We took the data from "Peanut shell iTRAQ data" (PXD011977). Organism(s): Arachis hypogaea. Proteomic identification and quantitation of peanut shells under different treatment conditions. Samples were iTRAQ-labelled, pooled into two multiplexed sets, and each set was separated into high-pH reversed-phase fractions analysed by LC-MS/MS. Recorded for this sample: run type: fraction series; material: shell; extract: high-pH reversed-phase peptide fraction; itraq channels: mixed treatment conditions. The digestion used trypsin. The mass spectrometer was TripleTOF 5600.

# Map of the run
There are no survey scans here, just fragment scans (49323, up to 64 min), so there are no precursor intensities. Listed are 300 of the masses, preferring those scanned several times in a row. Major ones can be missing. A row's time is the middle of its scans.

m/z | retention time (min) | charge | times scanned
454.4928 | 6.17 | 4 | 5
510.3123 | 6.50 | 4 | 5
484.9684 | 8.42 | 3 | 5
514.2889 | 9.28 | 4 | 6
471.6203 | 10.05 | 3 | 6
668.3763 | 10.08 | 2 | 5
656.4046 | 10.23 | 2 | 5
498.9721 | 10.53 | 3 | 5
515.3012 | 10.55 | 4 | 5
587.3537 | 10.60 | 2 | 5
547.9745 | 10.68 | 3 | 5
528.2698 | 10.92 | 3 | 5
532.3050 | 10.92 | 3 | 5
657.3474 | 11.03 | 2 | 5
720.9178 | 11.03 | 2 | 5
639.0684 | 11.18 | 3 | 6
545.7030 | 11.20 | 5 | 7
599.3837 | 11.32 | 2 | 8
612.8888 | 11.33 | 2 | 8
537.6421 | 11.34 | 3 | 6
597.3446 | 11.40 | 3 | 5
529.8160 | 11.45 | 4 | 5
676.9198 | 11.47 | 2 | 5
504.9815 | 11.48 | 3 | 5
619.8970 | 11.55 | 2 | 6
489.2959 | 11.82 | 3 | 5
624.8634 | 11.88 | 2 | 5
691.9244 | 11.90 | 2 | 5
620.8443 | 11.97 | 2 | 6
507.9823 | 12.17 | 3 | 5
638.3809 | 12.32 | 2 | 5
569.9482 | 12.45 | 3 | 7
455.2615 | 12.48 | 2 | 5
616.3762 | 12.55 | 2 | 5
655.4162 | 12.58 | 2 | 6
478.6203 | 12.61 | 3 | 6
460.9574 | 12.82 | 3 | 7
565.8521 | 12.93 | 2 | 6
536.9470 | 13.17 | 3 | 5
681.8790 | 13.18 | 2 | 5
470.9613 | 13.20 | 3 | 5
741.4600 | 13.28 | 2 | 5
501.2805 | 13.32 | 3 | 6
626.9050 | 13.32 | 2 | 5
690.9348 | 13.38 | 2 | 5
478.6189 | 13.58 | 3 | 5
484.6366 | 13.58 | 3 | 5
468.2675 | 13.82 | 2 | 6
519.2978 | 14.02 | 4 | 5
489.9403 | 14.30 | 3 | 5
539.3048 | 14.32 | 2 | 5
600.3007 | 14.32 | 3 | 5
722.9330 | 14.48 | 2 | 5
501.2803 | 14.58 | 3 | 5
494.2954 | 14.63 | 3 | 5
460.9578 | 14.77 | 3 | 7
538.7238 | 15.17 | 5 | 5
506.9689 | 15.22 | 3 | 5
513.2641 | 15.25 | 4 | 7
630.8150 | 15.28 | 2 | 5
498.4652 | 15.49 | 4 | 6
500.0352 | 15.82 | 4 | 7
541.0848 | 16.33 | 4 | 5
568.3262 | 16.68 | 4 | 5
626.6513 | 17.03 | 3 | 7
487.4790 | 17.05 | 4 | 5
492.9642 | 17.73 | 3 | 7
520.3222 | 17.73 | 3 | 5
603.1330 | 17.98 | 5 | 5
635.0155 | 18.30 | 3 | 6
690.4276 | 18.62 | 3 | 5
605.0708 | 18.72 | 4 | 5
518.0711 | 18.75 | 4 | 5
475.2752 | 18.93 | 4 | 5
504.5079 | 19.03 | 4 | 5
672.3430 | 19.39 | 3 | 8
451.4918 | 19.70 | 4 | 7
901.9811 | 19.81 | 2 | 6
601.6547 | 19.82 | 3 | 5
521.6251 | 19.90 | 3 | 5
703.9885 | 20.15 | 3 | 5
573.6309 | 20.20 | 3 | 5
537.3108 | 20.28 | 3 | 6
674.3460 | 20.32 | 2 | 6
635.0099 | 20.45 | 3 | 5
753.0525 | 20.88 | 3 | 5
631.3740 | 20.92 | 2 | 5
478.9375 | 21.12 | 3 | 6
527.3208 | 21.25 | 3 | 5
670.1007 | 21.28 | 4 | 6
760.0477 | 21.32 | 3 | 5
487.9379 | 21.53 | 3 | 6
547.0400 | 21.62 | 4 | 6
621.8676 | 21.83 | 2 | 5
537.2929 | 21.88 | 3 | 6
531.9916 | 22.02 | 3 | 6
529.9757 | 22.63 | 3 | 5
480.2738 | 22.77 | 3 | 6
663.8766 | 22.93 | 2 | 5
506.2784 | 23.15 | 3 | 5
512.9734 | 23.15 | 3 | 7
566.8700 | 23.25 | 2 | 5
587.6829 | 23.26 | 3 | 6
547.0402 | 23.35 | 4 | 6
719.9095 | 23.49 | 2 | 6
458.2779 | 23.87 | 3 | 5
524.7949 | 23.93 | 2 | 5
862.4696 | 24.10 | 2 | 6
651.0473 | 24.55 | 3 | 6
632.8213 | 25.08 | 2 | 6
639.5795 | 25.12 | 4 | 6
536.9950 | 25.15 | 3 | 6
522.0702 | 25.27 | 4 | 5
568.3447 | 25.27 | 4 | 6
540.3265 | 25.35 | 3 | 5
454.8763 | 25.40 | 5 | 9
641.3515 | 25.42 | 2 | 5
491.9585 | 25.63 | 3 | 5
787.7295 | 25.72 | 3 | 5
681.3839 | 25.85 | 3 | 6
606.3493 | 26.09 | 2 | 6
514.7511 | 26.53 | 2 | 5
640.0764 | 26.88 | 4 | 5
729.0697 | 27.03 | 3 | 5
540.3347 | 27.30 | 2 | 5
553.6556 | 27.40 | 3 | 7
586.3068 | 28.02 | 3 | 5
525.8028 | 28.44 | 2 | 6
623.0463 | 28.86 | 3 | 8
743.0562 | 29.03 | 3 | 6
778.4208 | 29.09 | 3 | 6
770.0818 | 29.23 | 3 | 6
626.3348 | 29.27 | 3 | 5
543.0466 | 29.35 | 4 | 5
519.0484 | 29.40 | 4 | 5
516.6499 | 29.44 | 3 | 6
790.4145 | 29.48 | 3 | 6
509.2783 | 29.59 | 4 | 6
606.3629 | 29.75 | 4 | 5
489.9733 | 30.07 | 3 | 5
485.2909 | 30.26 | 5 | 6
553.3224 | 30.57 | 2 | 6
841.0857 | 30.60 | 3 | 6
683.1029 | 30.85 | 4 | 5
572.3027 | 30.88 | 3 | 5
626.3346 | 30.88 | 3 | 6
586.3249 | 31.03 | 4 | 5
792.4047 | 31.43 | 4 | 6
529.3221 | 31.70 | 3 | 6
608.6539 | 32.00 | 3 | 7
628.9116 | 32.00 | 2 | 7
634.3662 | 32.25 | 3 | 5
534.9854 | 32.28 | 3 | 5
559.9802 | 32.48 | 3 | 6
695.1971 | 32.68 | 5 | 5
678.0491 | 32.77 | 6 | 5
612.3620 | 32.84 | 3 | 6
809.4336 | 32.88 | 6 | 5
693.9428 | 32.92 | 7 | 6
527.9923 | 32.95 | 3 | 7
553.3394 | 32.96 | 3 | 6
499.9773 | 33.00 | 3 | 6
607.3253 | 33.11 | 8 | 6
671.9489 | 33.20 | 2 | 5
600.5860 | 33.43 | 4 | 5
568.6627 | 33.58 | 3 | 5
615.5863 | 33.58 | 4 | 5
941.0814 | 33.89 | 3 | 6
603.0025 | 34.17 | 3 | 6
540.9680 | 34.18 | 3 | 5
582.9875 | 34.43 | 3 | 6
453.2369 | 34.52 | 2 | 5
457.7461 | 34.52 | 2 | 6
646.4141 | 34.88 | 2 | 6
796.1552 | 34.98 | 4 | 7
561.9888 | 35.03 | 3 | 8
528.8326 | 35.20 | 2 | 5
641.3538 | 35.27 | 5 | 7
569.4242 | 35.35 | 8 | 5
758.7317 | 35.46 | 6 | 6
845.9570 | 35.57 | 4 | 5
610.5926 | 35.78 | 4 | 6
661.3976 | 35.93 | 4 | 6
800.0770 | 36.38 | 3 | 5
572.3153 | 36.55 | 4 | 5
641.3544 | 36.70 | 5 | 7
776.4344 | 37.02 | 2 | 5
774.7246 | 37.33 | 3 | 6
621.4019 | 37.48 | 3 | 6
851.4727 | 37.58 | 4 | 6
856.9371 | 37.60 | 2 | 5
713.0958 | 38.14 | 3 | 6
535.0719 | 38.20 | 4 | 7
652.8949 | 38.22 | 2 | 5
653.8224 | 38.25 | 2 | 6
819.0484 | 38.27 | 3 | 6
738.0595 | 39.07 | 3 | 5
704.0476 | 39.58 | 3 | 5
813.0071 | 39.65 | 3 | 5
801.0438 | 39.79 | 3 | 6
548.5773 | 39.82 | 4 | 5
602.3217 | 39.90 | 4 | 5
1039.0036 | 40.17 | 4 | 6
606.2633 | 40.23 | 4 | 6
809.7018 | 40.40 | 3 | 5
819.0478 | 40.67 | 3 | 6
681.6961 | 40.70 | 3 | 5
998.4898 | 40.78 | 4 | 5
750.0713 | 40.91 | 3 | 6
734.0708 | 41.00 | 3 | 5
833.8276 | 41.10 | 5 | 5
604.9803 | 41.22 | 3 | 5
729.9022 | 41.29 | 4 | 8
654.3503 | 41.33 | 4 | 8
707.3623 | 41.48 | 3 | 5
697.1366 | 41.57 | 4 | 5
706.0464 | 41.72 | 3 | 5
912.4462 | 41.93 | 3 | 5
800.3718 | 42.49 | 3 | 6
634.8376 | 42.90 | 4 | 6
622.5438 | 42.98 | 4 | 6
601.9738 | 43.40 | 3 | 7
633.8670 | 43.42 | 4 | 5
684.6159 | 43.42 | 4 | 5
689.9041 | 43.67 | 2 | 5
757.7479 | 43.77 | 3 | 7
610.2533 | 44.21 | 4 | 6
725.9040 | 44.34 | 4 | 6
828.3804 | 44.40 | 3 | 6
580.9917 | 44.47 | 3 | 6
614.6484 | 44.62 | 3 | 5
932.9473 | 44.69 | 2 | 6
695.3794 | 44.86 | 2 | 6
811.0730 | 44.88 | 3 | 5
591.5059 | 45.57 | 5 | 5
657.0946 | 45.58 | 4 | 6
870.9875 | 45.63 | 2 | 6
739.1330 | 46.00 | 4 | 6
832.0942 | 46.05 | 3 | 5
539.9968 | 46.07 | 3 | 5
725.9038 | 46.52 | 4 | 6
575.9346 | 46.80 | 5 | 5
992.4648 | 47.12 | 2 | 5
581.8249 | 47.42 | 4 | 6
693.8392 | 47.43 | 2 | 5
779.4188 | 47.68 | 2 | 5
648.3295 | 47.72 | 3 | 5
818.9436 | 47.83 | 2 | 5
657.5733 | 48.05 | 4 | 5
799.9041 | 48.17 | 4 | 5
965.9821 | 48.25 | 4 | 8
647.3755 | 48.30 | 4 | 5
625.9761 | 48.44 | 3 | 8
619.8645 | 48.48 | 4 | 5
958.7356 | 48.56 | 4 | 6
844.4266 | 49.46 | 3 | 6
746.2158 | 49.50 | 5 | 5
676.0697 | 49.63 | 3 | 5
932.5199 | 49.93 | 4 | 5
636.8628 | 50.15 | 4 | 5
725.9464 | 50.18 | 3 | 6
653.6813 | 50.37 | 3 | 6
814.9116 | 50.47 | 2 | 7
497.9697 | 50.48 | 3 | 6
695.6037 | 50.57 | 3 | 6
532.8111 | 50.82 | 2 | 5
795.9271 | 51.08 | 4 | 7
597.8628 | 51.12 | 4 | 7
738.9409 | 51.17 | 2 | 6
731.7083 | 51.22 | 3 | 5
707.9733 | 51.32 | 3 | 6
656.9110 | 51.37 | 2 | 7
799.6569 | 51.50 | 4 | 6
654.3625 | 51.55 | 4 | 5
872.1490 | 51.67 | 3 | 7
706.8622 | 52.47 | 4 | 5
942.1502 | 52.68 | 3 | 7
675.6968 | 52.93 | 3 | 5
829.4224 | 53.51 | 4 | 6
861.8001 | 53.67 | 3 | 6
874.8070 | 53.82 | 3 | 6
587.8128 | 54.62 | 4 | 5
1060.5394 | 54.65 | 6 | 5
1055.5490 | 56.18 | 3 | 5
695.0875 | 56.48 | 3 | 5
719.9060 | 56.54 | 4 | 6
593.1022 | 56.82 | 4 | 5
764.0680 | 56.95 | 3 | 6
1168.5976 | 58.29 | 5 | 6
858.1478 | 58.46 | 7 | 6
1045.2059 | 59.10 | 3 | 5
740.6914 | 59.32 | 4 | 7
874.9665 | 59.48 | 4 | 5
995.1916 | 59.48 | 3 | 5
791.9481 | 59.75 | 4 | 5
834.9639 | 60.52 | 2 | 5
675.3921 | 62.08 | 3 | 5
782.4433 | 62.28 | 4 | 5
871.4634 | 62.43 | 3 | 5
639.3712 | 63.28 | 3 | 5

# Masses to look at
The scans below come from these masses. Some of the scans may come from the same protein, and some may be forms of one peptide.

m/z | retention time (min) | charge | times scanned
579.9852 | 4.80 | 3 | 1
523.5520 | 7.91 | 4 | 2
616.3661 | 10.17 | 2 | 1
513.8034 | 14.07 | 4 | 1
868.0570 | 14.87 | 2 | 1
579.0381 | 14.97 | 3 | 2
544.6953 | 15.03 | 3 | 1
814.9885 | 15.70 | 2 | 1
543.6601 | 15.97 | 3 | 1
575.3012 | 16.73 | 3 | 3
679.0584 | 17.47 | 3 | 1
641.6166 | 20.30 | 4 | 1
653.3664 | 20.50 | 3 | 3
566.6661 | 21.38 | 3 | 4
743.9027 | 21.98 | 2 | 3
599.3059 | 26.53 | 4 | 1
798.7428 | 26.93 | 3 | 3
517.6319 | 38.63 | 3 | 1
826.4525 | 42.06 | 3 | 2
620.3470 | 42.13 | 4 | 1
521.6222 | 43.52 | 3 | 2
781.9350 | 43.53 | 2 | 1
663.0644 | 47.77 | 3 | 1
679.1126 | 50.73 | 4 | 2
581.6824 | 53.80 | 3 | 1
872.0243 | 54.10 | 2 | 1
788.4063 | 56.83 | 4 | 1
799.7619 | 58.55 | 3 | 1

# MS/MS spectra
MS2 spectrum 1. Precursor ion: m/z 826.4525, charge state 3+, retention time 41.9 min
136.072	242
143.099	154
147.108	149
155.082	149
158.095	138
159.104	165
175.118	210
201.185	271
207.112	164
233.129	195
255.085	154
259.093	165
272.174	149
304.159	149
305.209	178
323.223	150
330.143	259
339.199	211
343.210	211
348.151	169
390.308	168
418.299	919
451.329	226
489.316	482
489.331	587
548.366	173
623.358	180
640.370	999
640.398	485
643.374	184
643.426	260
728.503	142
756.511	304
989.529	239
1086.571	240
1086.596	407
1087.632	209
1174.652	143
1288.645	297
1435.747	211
Interpreted peaks: 175.118 = y1; 272.174 = y2; 343.210 = y3; 640.370 = y6; 989.529 = y9; 1086.596 = y10; 1288.645 = y12; 1435.747 = y13; 418.299 = b1; 489.331 = b2; 158.095 = y1-NH3; 623.358 = y6-NH3; 390.308 = a1; 155.082 = int PG; 339.199 = int APGL; 305.209 = tag ion
Peptide: (itraq8)-IAPGLASQFDSPYSVPSIAPR
Conf.: 0.99
Protein: Peptidase S9 prolyl oligopeptidase catalytic domain-containing protein (Ahy_A10g048149, A0A445B4E2)

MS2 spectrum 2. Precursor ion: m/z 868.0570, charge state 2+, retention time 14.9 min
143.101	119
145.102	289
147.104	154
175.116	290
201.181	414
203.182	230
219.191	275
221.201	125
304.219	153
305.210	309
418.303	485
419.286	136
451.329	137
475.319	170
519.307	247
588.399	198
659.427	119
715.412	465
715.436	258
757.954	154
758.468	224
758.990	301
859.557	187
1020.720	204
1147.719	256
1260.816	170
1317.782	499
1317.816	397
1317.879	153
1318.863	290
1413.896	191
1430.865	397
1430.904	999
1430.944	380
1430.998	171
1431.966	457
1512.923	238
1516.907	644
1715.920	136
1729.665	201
Interpreted peaks: 175.116 = y1; 715.412 = y7; 1147.719 = y8; 1260.816 = y9; 1317.816 = y10; 418.303 = b1; 475.319 = b2; 588.399 = b3; 1020.720 = b4; 1317.879 = b7; 659.427 = b7^2; 859.557 = precursor-NH3^2
Peptide: (itraq8)-LGLK(itraq8)PVTGVSR
Conf.: 0.99
Protein: NAC-A/B domain-containing protein (Ahy_B10g103956, A0A444X4F5)

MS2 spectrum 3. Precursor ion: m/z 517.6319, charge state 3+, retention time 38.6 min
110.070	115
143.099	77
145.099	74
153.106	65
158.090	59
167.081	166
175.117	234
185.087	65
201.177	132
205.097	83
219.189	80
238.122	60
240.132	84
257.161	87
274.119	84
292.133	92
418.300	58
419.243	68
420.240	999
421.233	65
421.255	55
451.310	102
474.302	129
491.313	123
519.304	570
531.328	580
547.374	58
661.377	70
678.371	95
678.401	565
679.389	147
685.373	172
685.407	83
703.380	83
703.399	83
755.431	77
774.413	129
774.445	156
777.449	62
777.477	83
Interpreted peaks: 175.117 = y1; 474.302 = y4; 531.328 = y5; 678.401 = y6; 777.449 = y7; 420.240 = b1; 519.304 = b2; 703.399 = b4; 774.445 = b5; 158.090 = y1-NH3; 257.161 = y2-NH3; 661.377 = y6-NH3; 685.373 = b4-H2O; 491.313 = a2; 205.097 = int FG
Peptide: (itraq8)-DVPSAVFGSLVR
Conf.: 0.99
Protein: Pre-mRNA-splicing factor SYF1 (Ahy_A09g046414, A0A445BPQ0)

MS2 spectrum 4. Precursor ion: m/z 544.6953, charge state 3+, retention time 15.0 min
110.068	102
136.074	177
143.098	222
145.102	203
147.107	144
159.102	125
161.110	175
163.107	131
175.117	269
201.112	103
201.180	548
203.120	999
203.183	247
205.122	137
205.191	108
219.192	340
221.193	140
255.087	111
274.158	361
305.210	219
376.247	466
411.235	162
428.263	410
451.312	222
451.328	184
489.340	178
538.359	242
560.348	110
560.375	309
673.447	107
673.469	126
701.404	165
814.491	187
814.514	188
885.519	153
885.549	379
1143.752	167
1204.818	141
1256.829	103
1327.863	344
Interpreted peaks: 175.117 = y1; 428.263 = y4; 1143.752 = y8; 1256.829 = y9; 376.247 = b1; 489.340 = b2; 560.375 = b3; 673.447 = b4; 1204.818 = b6; 411.235 = y4-NH3; 305.210 = tag ion
Peptide: (itraq8)-AIAIVK(itraq8)PGVR
Conf.: 0.99
Protein: Methionine aminopeptidase (Ahy_A02g005431, A0A445E755)

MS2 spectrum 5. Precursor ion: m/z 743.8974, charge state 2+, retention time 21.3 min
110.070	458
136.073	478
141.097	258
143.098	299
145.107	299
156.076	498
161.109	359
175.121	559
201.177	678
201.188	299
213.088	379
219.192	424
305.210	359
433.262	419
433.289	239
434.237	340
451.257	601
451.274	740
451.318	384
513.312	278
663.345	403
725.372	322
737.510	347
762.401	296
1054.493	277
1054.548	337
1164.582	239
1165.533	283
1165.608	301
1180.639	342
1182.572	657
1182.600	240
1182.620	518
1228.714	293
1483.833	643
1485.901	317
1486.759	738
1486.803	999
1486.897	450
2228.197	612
Interpreted peaks: 175.121 = y1; 451.274 = y3; 663.345 = y5; 762.401 = y6; 725.372 = b3; 434.237 = y3-NH3; 136.073 = Imm-Y; 305.210 = tag ion
Peptide: (itraq8)-QYEVPDIYR
Conf.: 0.99
Protein: Sucrose-phosphate synthase (Ahy_A01g001265, A0A445EMT6)

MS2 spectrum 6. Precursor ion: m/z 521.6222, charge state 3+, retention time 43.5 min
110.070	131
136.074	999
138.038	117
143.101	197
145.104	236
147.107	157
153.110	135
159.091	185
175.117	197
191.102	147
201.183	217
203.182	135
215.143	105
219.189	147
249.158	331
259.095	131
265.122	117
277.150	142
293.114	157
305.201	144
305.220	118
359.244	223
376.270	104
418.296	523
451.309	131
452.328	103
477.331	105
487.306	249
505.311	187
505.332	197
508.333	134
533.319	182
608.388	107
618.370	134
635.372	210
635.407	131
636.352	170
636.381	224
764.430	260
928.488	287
Interpreted peaks: 175.117 = y1; 359.244 = y3; 764.430 = y6; 418.296 = b1; 505.332 = b2; 636.381 = b3; 928.488 = b5; 618.370 = b3-H2O; 477.331 = a2; 608.388 = a3; 136.074 = Imm-Y
Peptide: (itraq8)-LSMYEIYIAR
Conf.: 0.99
Protein: Pre-mRNA-splicing factor SYF1 (Ahy_A09g046414, A0A445BPQ0)

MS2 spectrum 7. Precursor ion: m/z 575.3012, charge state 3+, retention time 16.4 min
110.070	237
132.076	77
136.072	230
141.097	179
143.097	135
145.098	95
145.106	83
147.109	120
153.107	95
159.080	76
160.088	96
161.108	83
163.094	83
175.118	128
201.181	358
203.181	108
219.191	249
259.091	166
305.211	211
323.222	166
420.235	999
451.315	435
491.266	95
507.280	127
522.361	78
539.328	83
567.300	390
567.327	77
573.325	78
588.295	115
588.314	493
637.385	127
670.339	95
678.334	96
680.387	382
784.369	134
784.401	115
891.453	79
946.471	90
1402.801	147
Interpreted peaks: 175.118 = y1; 491.266 = y5; 588.314 = y6; 420.235 = b1; 567.300 = b2; 680.387 = b3; 305.211 = tag ion
Peptide: (itraq8)-DFIVQGGDPTGTGR
Conf.: 0.90
Protein: Peptidyl-prolyl cis-trans isomerase (Ahy_A06g028282, A0A444YPU8)

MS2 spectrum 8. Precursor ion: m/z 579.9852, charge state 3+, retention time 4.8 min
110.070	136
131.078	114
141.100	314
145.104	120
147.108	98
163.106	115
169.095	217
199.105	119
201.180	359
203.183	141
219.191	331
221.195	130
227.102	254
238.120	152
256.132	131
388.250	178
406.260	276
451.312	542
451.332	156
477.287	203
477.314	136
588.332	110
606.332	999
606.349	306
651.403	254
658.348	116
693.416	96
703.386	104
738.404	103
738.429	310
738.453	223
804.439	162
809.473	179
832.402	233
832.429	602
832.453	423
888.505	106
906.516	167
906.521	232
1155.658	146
Interpreted peaks: 451.312 = y1; 651.403 = y3; 738.429 = y4; 809.473 = y5; 906.521 = y6; 406.260 = b1; 606.332 = b3; 703.386 = b4; 832.429 = b5; 888.505 = y6-H2O; 658.348 = y10-NH3^2; 588.332 = b3-H2O; 804.439 = a5; 199.105 = int EP-CO; 227.102 = int EP
Peptide: (itraq8)-TAEPEPASAEK(itraq8)
Conf.: 0.99
Protein: RanBD1 domain-containing protein (Ahy_B05g073779, A0A444YWY8)

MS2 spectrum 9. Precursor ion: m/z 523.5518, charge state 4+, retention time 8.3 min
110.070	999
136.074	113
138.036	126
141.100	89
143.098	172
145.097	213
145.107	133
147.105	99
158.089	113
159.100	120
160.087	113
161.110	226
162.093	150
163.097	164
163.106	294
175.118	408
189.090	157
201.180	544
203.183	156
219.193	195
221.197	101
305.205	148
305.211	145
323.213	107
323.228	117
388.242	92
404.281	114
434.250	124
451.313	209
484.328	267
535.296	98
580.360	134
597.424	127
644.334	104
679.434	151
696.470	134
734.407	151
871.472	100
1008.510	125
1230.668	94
Interpreted peaks: 175.118 = y1; 484.328 = y4; 696.470 = y6; 434.250 = b1; 535.296 = b2; 734.407 = b4; 871.472 = b5; 1008.510 = b6; 158.089 = y1-NH3; 679.434 = y6-NH3; 110.070 = Imm-H; 305.211 = tag ion
Peptide: (itraq8)-ETAQHHLHHVLPLVR
Conf.: 0.99
Protein: N(6)-L-threonylcarbamoyladenine synthase (Ahy_B03g066337, A0A445A411)

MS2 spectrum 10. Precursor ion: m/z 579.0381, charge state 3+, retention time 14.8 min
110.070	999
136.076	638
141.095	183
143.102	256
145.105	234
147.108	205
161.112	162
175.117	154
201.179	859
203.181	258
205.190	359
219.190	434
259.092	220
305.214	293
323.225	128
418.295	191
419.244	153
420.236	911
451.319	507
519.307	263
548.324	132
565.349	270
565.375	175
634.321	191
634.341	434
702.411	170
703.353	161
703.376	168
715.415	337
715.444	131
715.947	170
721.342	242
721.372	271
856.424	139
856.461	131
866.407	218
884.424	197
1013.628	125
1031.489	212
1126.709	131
The same neutral mass as scan 2, in a different charge state and at about the same time. Shared peaks include that scan's b1, y1 and y7.
Interpreted peaks: 175.117 = y1; 715.415 = y7; 418.295 = b1; 565.349 = y8-H2O^2; 305.214 = tag ion
Peptide: (itraq8)-LGLK(itraq8)PVTGVSR
Conf.: 0.90
Protein: NAC-A/B domain-containing protein (Ahy_B10g103956, A0A444X4F5)

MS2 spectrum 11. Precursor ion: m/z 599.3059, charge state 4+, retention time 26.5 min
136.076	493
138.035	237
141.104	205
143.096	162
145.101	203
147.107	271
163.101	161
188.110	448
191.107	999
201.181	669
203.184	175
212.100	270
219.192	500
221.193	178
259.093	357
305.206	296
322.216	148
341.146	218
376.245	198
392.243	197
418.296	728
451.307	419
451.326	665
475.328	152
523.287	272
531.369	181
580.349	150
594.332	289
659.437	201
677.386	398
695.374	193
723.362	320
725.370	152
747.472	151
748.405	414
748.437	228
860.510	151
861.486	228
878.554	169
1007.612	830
Interpreted peaks: 451.326 = y1; 392.243 = b1; 523.287 = b2; 594.332 = b3; 723.362 = b4; 860.510 = y5-NH3; 695.374 = a4; 136.076 = Imm-Y
Peptide: (itraq8)-SMAEYGDFTPNEPSIK(itraq8)
Conf.: 0.90
Protein: Spermidine hydroxycinnamoyl transferase (Ahy_B05g074902, A0A444Z027)

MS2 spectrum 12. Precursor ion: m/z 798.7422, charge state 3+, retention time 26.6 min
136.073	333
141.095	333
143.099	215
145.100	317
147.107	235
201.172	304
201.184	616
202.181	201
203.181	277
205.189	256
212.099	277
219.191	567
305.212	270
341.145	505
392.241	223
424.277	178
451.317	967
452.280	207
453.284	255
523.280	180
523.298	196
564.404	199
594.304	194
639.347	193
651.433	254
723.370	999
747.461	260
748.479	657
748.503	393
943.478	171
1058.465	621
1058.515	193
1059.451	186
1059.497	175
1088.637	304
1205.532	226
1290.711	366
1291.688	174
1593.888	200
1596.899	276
The same neutral mass as scan 11, at another charge and at about the same time. The peaks in common include that scan's b1, b2, b4 and y1.
Interpreted peaks: 451.317 = y1; 564.404 = y2; 651.433 = y3; 748.479 = y4; 1088.637 = y7; 392.241 = b1; 523.280 = b2; 723.370 = b4; 1058.465 = b7; 1205.532 = b8; 341.145 = int PNE; 136.073 = Imm-Y; 305.212 = tag ion
Peptide: (itraq8)-SMAEYGDFTPNEPSIK(itraq8)
Conf.: 0.99
Protein: Spermidine hydroxycinnamoyl transferase (Ahy_B05g074902, A0A444Z027)

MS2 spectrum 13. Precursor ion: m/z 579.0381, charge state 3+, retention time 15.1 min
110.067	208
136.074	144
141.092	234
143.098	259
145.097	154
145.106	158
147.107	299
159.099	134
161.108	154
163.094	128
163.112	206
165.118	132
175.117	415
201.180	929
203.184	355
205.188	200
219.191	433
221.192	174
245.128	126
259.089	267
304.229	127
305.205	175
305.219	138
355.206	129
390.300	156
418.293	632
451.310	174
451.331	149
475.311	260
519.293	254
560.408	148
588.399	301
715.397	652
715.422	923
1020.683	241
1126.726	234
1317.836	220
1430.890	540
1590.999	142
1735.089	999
The same precursor as scan 10 and at about the same time. The peaks in common include that scan's b1, y1 and y7.
Interpreted peaks: 175.117 = y1; 519.293 = y5; 715.422 = y7; 1317.836 = y10; 418.293 = b1; 475.311 = b2; 588.399 = b3; 1020.683 = b4; 245.128 = y2-NH3; 390.300 = a1; 560.408 = a3; 1735.089 = precursor
Peptide: (itraq8)-LGLK(itraq8)PVTGVSR
Conf.: 0.99
Protein: NAC-A/B domain-containing protein (Ahy_B10g103956, A0A444X4F5)

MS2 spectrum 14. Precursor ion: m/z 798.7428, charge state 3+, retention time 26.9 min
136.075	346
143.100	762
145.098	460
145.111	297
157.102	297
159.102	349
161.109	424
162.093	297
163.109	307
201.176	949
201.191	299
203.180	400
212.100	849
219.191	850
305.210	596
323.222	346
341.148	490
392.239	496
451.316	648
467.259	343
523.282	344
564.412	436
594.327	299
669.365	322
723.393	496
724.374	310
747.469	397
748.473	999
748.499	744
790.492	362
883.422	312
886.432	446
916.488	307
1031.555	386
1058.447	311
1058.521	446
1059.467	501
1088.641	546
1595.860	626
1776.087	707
The same precursor as scan 12 and at about the same time. Shared peaks include scan 12's b1, b2, y1, y2 and y7.
Interpreted peaks: 451.316 = y1; 564.412 = y2; 748.499 = y4; 1088.641 = y7; 392.239 = b1; 523.282 = b2; 594.327 = b3; 886.432 = b5; 341.148 = int PNE; 136.075 = Imm-Y
Peptide: (itraq8)-SMAEYGDFTPNEPSIK(itraq8)
Conf.: 0.99
Protein: Spermidine hydroxycinnamoyl transferase (Ahy_B05g074902, A0A444Z027)

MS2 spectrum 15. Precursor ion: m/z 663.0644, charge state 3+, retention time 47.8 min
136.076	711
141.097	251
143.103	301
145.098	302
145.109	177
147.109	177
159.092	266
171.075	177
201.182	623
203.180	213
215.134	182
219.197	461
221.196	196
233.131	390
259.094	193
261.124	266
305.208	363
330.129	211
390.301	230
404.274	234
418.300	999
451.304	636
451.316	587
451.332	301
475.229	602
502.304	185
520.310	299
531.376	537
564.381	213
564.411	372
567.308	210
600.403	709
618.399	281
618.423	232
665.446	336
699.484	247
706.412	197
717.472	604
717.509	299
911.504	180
Interpreted peaks: 451.316 = y1; 564.411 = y2; 665.446 = y3; 911.504 = y5; 418.300 = b1; 531.376 = b2; 618.423 = b3; 717.472 = b4; 600.403 = b3-H2O; 699.484 = b4-H2O; 390.301 = a1; 261.124 = int PY; 136.076 = Imm-Y
Peptide: (itraq8)-LISVPYVDMTLK(itraq8)
Conf.: 0.99
Protein: 3-phosphoshikimate 1-carboxyvinyltransferase (Ahy_A02g006334, A0A445E9D3)

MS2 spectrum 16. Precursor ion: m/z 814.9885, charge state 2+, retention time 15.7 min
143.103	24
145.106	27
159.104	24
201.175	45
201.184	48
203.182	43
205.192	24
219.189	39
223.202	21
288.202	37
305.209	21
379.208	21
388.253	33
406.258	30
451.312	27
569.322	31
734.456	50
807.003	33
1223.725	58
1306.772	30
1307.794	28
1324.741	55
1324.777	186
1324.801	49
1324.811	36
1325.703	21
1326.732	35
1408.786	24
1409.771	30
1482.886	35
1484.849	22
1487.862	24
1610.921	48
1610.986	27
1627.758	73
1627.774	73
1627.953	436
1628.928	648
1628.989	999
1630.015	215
Interpreted peaks: 451.312 = y1; 734.456 = y3; 1223.725 = y7; 406.258 = b1; 569.322 = b2
Peptide: (itraq8)-TYLGRPWK(itraq8)
Conf.: 0.90
Protein: Pectinesterase (Ahy_A02g009573, A0A445EHF2)

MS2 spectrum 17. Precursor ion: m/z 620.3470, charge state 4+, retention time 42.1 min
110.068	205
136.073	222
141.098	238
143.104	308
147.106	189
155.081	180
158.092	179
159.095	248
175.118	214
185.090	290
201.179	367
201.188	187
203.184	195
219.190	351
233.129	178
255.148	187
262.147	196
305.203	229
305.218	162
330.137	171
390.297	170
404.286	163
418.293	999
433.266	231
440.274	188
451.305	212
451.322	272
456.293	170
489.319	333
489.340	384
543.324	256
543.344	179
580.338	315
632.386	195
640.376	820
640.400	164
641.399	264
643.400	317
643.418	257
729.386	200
Interpreted peaks: 175.118 = y1; 456.293 = y4; 543.324 = y5; 640.376 = y6; 418.293 = b1; 489.340 = b2; 643.400 = b4; 158.092 = y1-NH3; 255.148 = y2-NH3; 390.297 = a1; 136.073 = Imm-Y
Peptide: (itraq8)-IAPGLASQFDSPYSVPSIAPR picked at isotope +1
Conf.: 0.80
Protein: Peptidase S9 prolyl oligopeptidase catalytic domain-containing protein (Ahy_A10g048149, A0A445B4E2), if the peptide is right

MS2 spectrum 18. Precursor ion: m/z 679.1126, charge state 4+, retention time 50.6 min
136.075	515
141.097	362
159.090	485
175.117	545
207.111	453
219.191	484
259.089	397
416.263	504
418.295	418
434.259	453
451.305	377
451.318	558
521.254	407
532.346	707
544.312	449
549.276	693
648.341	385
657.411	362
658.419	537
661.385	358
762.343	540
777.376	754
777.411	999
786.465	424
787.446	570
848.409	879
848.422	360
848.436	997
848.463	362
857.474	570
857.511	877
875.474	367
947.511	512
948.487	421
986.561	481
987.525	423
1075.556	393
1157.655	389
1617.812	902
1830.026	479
Interpreted peaks: 175.117 = y1; 416.263 = y3; 544.312 = y4; 657.411 = y5; 857.474 = y7; 434.259 = b1; 549.276 = b2; 648.341 = b3; 848.436 = b5; 947.511 = b6; 1075.556 = b7; 875.474 = y17-NH3^2
Peptide: (itraq8)-EDVEAVQISGGPAGLEAELQQLR
Conf.: 0.99
Protein: BRO1 domain-containing protein (Ahy_A09g042126, A0A445BEV0)

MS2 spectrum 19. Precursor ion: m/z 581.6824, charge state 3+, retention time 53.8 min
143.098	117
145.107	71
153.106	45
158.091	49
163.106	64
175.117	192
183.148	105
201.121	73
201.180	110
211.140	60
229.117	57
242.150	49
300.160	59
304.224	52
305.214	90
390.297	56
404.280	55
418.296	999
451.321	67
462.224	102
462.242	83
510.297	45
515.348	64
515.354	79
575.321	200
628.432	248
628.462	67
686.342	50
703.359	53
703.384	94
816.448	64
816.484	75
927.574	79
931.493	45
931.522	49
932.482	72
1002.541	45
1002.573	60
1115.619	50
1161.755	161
Interpreted peaks: 175.117 = y1; 462.224 = y4; 575.321 = y5; 703.384 = y6; 816.448 = y7; 931.493 = y8; 1002.541 = y9; 1115.619 = y10; 418.296 = b1; 515.348 = b2; 628.432 = b3; 927.574 = b6; 158.091 = y1-NH3; 686.342 = y6-NH3; 390.297 = a1; 201.121 = int LS; 229.117 = int DL; 242.150 = int LQ; 305.214 = tag ion
Peptide: (itraq8)-LPILADLQLSAER
Conf.: 0.99
Protein: Cupin type-1 domain-containing protein (Ahy_A06g027763, A0A445CPP8)

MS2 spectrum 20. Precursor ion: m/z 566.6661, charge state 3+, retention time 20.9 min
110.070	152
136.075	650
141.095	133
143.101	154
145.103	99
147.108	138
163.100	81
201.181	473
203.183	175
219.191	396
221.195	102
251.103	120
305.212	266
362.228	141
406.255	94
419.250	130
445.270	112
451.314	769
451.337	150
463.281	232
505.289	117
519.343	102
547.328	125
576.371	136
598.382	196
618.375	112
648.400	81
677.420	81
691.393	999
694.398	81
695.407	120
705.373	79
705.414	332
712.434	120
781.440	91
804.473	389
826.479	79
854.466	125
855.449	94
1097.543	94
Interpreted peaks: 451.314 = y1; 694.398 = y3; 781.440 = y4; 406.255 = b1; 519.343 = b2; 648.400 = b3; 705.414 = b4; 804.473 = b5; 305.212 = tag ion
Peptide: (itraq8)-TLEGVISQDK(itraq8)
Conf.: 0.99
Protein: CAAX prenyl protease 1 homolog (Ahy_B02g057392, A0A445ABU6)

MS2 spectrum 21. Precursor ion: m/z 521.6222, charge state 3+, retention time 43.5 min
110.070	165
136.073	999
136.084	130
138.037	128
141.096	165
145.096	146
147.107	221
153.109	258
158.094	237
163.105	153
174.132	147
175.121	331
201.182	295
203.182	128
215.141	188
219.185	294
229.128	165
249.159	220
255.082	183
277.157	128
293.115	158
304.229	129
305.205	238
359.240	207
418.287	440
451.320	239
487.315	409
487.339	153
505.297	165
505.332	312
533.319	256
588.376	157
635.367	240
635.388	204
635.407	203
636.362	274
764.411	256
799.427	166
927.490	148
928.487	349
The same precursor as scan 6 and at about the same time. Shared peaks include that scan's b2, b5, y1 and y3.
Interpreted peaks: 175.121 = y1; 359.240 = y3; 635.388 = y5; 927.490 = y7; 505.332 = b2; 636.362 = b3; 799.427 = b4; 928.487 = b5; 158.094 = y1-NH3; 229.128 = y2-NH3; 487.315 = b2-H2O; 249.159 = int IY-CO; 277.157 = int IY; 293.115 = int YE; 136.073 = Imm-Y
Peptide: (itraq8)-LSMYEIYIAR
Conf.: 0.99
Protein: Pre-mRNA-splicing factor SYF1 (Ahy_A09g046414, A0A445BPQ0)

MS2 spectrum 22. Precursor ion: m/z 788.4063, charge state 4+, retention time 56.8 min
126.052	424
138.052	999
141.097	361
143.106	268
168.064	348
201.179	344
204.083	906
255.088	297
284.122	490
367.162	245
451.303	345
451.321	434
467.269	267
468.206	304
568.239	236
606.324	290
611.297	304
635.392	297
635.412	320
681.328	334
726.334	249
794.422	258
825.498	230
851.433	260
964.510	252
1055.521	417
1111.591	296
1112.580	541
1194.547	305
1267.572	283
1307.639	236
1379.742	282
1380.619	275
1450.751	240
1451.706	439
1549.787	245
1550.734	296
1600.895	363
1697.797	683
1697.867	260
Interpreted peaks: 451.321 = y1; 1307.639 = b9; 1697.797 = b13
Peptide: (itraq8)-EHGHAGEVWFGADVMEVVASWTK(itraq8)
Conf.: 0.60
Protein: Protein-lysine N-methyltransferase Ahy_B04g071885 (Ahy_B04g071885, A0A444ZLW1), if the peptide is right

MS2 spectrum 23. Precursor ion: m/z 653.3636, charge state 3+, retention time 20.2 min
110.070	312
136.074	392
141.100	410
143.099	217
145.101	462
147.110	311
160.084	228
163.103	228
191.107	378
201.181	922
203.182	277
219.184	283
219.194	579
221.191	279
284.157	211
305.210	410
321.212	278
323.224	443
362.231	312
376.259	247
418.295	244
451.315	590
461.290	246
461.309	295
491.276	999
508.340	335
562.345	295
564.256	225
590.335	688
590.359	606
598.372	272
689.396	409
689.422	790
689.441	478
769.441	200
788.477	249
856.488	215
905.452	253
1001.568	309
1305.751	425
Interpreted peaks: 451.315 = y1; 598.372 = y2; 769.441 = y4; 856.488 = y5; 491.276 = b2; 590.335 = b3; 689.422 = b4; 788.477 = b5; 562.345 = a3; 305.210 = tag ion
Peptide: (itraq8)-ADVVVAADGSGNFK(itraq8)
Conf.: 0.99
Protein: Pectinesterase (Ahy_A02g009573, A0A445EHF2)

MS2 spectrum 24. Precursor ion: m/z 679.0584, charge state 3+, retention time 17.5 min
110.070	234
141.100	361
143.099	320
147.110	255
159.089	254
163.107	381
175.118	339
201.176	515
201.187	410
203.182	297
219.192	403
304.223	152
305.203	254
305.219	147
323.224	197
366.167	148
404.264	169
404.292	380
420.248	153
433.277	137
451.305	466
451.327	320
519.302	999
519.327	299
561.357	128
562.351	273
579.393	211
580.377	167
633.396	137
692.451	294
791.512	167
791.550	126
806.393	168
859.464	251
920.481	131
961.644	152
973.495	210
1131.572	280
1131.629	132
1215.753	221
Interpreted peaks: 451.327 = y1; 692.451 = y3; 791.550 = y4; 961.644 = y6; 404.292 = b1; 519.302 = b2; 859.464 = b5; 973.495 = b6; 1131.572 = b8; 562.351 = y2-NH3
Peptide: (itraq8)-VDPN(deam)QNTGIVIQK(itraq8)
Conf.: 0.60
Close rivals: (itraq8)-VDPNQ(deam)NTGIVIQK(itraq8) - 0.30; (itraq8)-VDPNQN(deam)TGIVIQK(itraq8) - 0.10
Same sequence; the site is what is uncertain.
Protein: Pectinesterase (Ahy_A02g009573, A0A445EHF2)

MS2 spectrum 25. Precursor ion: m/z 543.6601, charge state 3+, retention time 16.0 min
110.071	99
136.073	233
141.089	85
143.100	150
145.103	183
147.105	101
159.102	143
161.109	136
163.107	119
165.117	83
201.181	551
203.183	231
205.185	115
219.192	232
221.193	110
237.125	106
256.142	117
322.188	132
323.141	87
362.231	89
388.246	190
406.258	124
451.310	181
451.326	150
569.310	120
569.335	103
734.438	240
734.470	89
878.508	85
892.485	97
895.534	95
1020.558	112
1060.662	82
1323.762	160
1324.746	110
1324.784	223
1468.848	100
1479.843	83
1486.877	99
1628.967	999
Same neutral mass as scan 16, at another charge and at about the same time. Recurring here: scan 16's b1, b2 and y1.
Interpreted peaks: 451.310 = y1; 734.438 = y3; 1060.662 = y6; 406.258 = b1; 569.310 = b2; 895.534 = b5; 878.508 = b5-NH3; 1628.967 = precursor; 136.073 = Imm-Y
Peptide: (itraq8)-TYLGRPWK(itraq8)
Conf.: 0.99
Protein: Pectinesterase (Ahy_A02g009573, A0A445EHF2)

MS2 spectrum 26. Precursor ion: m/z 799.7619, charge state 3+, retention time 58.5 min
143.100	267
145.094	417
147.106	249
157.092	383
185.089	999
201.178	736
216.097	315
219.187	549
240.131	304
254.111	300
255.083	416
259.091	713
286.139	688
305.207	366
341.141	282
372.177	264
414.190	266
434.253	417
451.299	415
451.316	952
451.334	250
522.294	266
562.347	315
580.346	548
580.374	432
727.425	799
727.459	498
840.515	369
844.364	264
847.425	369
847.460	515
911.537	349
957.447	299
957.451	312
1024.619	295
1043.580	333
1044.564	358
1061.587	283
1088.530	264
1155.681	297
Interpreted peaks: 451.316 = y1; 580.346 = y2; 727.425 = y3; 840.515 = y4; 911.537 = y5; 1024.619 = y6; 1155.681 = y7; 185.089 = b2; 286.139 = b3; 562.347 = y2-H2O
Peptide: (ac)-AATPSSSAAGATNIMLAIFEK(itraq8)
Conf.: 0.90
Protein: BRO1 domain-containing protein (Ahy_A09g042126, A0A445BEV0)

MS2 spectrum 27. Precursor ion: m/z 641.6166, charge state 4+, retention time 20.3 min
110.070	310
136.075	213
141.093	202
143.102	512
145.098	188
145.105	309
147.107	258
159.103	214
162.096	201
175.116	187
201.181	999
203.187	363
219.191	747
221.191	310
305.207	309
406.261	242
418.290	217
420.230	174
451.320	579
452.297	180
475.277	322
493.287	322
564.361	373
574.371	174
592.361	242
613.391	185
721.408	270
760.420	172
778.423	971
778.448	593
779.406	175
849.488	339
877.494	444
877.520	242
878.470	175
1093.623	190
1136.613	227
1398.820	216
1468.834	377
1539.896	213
Interpreted peaks: 451.320 = y1; 613.391 = y5^2; 1539.896 = y9; 406.261 = b1; 493.287 = b2; 592.361 = b3; 721.408 = b4; 778.423 = b5; 877.494 = b6; 475.277 = b2-H2O; 760.420 = b5-H2O; 564.361 = a3
Peptide: (itraq8)-TSVEGVFAAGDVQDK(itraq8)K(itraq8)
Conf.: 0.99
Protein: Thioredoxin reductase (Ahy_Scaffold1g107240, A0A444WV29)

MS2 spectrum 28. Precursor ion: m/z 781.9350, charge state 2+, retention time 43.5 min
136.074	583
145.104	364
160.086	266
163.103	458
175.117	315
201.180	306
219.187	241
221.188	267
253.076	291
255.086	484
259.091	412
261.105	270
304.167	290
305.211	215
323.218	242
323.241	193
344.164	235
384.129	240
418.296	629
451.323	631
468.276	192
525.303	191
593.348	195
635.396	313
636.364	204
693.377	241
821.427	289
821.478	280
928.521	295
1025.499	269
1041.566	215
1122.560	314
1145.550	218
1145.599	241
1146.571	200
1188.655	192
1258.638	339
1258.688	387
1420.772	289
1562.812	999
The same neutral mass as scan 21, in a different charge state and at about the same time. Shared peaks include that scan's b3, y1 and y5.
Interpreted peaks: 175.117 = y1; 635.396 = y5; 1145.550 = y9; 418.296 = b1; 636.364 = b3; 1041.566 = b6; 136.074 = Imm-Y; 305.211 = tag ion
Peptide: (itraq8)-LSMYEIYIAR
Conf.: 0.99
Protein: Pre-mRNA-splicing factor SYF1 (Ahy_A09g046414, A0A445BPQ0)

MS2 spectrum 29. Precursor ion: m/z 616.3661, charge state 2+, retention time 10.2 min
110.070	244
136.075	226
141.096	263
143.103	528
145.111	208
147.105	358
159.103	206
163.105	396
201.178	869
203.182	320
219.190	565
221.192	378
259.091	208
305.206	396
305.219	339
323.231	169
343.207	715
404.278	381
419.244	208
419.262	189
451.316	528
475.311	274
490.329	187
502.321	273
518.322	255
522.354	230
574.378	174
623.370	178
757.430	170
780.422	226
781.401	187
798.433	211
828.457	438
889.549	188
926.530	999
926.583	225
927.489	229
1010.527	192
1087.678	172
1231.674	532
Interpreted peaks: 343.207 = y3; 757.430 = y7; 828.457 = y8; 404.278 = b1; 475.311 = b2; 574.378 = b3
Peptide: (itraq8)-VAVTVDAPR
Conf.: 0.98
Protein: Inosine nucleosidase (Ahy_A10g046771, A0A445B0J8)

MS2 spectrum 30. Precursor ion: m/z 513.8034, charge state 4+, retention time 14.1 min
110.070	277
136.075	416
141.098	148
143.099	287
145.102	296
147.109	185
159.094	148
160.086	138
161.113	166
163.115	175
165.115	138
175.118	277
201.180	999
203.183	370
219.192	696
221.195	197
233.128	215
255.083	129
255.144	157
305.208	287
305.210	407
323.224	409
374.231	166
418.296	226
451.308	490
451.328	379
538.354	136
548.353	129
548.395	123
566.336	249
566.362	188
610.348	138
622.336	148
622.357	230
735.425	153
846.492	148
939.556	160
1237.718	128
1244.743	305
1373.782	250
Interpreted peaks: 566.336 = y2; 418.296 = b1; 622.357 = b9^2; 305.210 = tag ion
Peptide: (itraq8)-IVRPGVTTDEIDK(itraq8) picked at isotope +1
Conf.: 0.30
Protein: Methionine aminopeptidase (Ahy_A02g005431, A0A445E755), if the peptide is right

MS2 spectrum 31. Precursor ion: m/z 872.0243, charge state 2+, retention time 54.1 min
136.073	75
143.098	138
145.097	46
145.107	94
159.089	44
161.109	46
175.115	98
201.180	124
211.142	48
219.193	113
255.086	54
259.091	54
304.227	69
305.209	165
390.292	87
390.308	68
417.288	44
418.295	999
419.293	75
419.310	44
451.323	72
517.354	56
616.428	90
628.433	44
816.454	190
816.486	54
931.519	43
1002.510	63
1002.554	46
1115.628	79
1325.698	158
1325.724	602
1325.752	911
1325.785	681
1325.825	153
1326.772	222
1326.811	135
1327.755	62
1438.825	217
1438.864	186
The same neutral mass as scan 19, at another charge and at about the same time. Recurring here: scan 19's b1, b3 and y7.
Interpreted peaks: 816.454 = y7; 1002.510 = y9; 1325.752 = y12; 418.295 = b1; 628.433 = b3
Peptide: (itraq8)-LPILADLQLSAER
Conf.: 0.90
Protein: Cupin type-1 domain-containing protein (Ahy_A06g027763, A0A445CPP8)

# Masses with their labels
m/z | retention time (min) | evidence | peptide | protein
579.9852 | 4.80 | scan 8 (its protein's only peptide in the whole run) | (itraq8)-TAEPEPASAEK(itraq8) | RanBD1 domain-containing protein (A0A444YWY8) (rests on one peptide)
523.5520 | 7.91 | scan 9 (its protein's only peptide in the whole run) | (itraq8)-ETAQHHLHHVLPLVR | N(6)-L-threonylcarbamoyladenine synthase (A0A445A411) (rests on one peptide)
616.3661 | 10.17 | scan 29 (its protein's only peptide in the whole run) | (itraq8)-VAVTVDAPR | Inosine nucleosidase (A0A445B0J8) (rests on one peptide)
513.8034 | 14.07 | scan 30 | (itraq8)-IVRPGVTTDEIDK(itraq8) picked at isotope +1 (only a guess) | Methionine aminopeptidase (A0A445E755), if the peptide is right
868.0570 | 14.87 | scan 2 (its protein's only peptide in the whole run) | (itraq8)-LGLK(itraq8)PVTGVSR | NAC-A/B domain-containing protein (A0A444X4F5) (rests on one peptide)
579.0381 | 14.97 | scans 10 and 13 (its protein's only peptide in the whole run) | (itraq8)-LGLK(itraq8)PVTGVSR | NAC-A/B domain-containing protein (A0A444X4F5) (rests on one peptide)
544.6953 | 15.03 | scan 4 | (itraq8)-AIAIVK(itraq8)PGVR | Methionine aminopeptidase (A0A445E755)
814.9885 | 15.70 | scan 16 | (itraq8)-TYLGRPWK(itraq8) | Pectinesterase (A0A445EHF2)
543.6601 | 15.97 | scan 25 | (itraq8)-TYLGRPWK(itraq8) | Pectinesterase (A0A445EHF2)
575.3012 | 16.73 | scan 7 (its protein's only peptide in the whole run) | (itraq8)-DFIVQGGDPTGTGR | Peptidyl-prolyl cis-trans isomerase (A0A444YPU8) (rests on one peptide)
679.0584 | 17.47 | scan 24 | (itraq8)-VDPN(deam)QNTGIVIQK(itraq8) (site uncertain) | Pectinesterase (A0A445EHF2)
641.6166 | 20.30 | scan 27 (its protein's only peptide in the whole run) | (itraq8)-TSVEGVFAAGDVQDK(itraq8)K(itraq8) | Thioredoxin reductase (A0A444WV29) (rests on one peptide)
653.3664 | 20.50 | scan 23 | (itraq8)-ADVVVAADGSGNFK(itraq8) | Pectinesterase (A0A445EHF2)
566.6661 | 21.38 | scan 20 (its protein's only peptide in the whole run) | (itraq8)-TLEGVISQDK(itraq8) | CAAX prenyl protease 1 homolog (A0A445ABU6) (rests on one peptide)
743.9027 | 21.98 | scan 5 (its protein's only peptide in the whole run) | (itraq8)-QYEVPDIYR | Sucrose-phosphate synthase (A0A445EMT6) (rests on one peptide)
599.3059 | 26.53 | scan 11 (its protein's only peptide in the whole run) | (itraq8)-SMAEYGDFTPNEPSIK(itraq8) | Spermidine hydroxycinnamoyl transferase (A0A444Z027) (rests on one peptide)
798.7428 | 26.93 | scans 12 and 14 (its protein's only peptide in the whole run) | (itraq8)-SMAEYGDFTPNEPSIK(itraq8) | Spermidine hydroxycinnamoyl transferase (A0A444Z027) (rests on one peptide)
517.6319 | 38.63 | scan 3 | (itraq8)-DVPSAVFGSLVR | Pre-mRNA-splicing factor SYF1 (A0A445BPQ0)
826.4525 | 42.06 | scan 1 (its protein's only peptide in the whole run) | (itraq8)-IAPGLASQFDSPYSVPSIAPR | Peptidase S9 prolyl oligopeptidase catalytic domain-containing protein (A0A445B4E2) (rests on one peptide)
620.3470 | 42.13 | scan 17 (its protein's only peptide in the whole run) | (itraq8)-IAPGLASQFDSPYSVPSIAPR picked at isotope +1 (uncertain) | Peptidase S9 prolyl oligopeptidase catalytic domain-containing protein (A0A445B4E2), if the peptide is right (rests on one peptide)
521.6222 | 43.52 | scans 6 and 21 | (itraq8)-LSMYEIYIAR | Pre-mRNA-splicing factor SYF1 (A0A445BPQ0)
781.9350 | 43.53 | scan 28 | (itraq8)-LSMYEIYIAR | Pre-mRNA-splicing factor SYF1 (A0A445BPQ0)
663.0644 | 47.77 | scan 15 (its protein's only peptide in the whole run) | (itraq8)-LISVPYVDMTLK(itraq8) | 3-phosphoshikimate 1-carboxyvinyltransferase (A0A445E9D3) (rests on one peptide)
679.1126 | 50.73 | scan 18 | (itraq8)-EDVEAVQISGGPAGLEAELQQLR | BRO1 domain-containing protein (A0A445BEV0)
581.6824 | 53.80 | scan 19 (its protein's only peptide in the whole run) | (itraq8)-LPILADLQLSAER | Cupin type-1 domain-containing protein (A0A445CPP8) (rests on one peptide)
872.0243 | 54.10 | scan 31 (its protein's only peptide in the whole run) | (itraq8)-LPILADLQLSAER | Cupin type-1 domain-containing protein (A0A445CPP8) (rests on one peptide)
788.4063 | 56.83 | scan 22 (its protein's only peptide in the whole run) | (itraq8)-EHGHAGEVWFGADVMEVVASWTK(itraq8) (uncertain) | Protein-lysine N-methyltransferase Ahy_B04g071885 (A0A444ZLW1), if the peptide is right (rests on one peptide)
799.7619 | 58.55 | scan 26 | (ac)-AATPSSSAAGATNIMLAIFEK(itraq8) | BRO1 domain-containing protein (A0A445BEV0)

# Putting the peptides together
- Scans 3, 6, 21 and 28: 2 peptides of Pre-mRNA-splicing factor SYF1 (Ahy_A09g046414, A0A445BPQ0). These scans cover residues 790-799 and 998-1009 of its 1581 residues.
- Scans 16, 23, 24 and 25: 3 peptides of Pectinesterase (Ahy_A02g009573, A0A445EHF2). These scans cover residues 288-301, 472-484 and 502-509 of its 600 residues.
- Scans 18 and 26: 2 peptides of BRO1 domain-containing protein (Ahy_A09g042126, A0A445BEV0). These scans cover residues 2-22 and 437-459 of its 905 residues.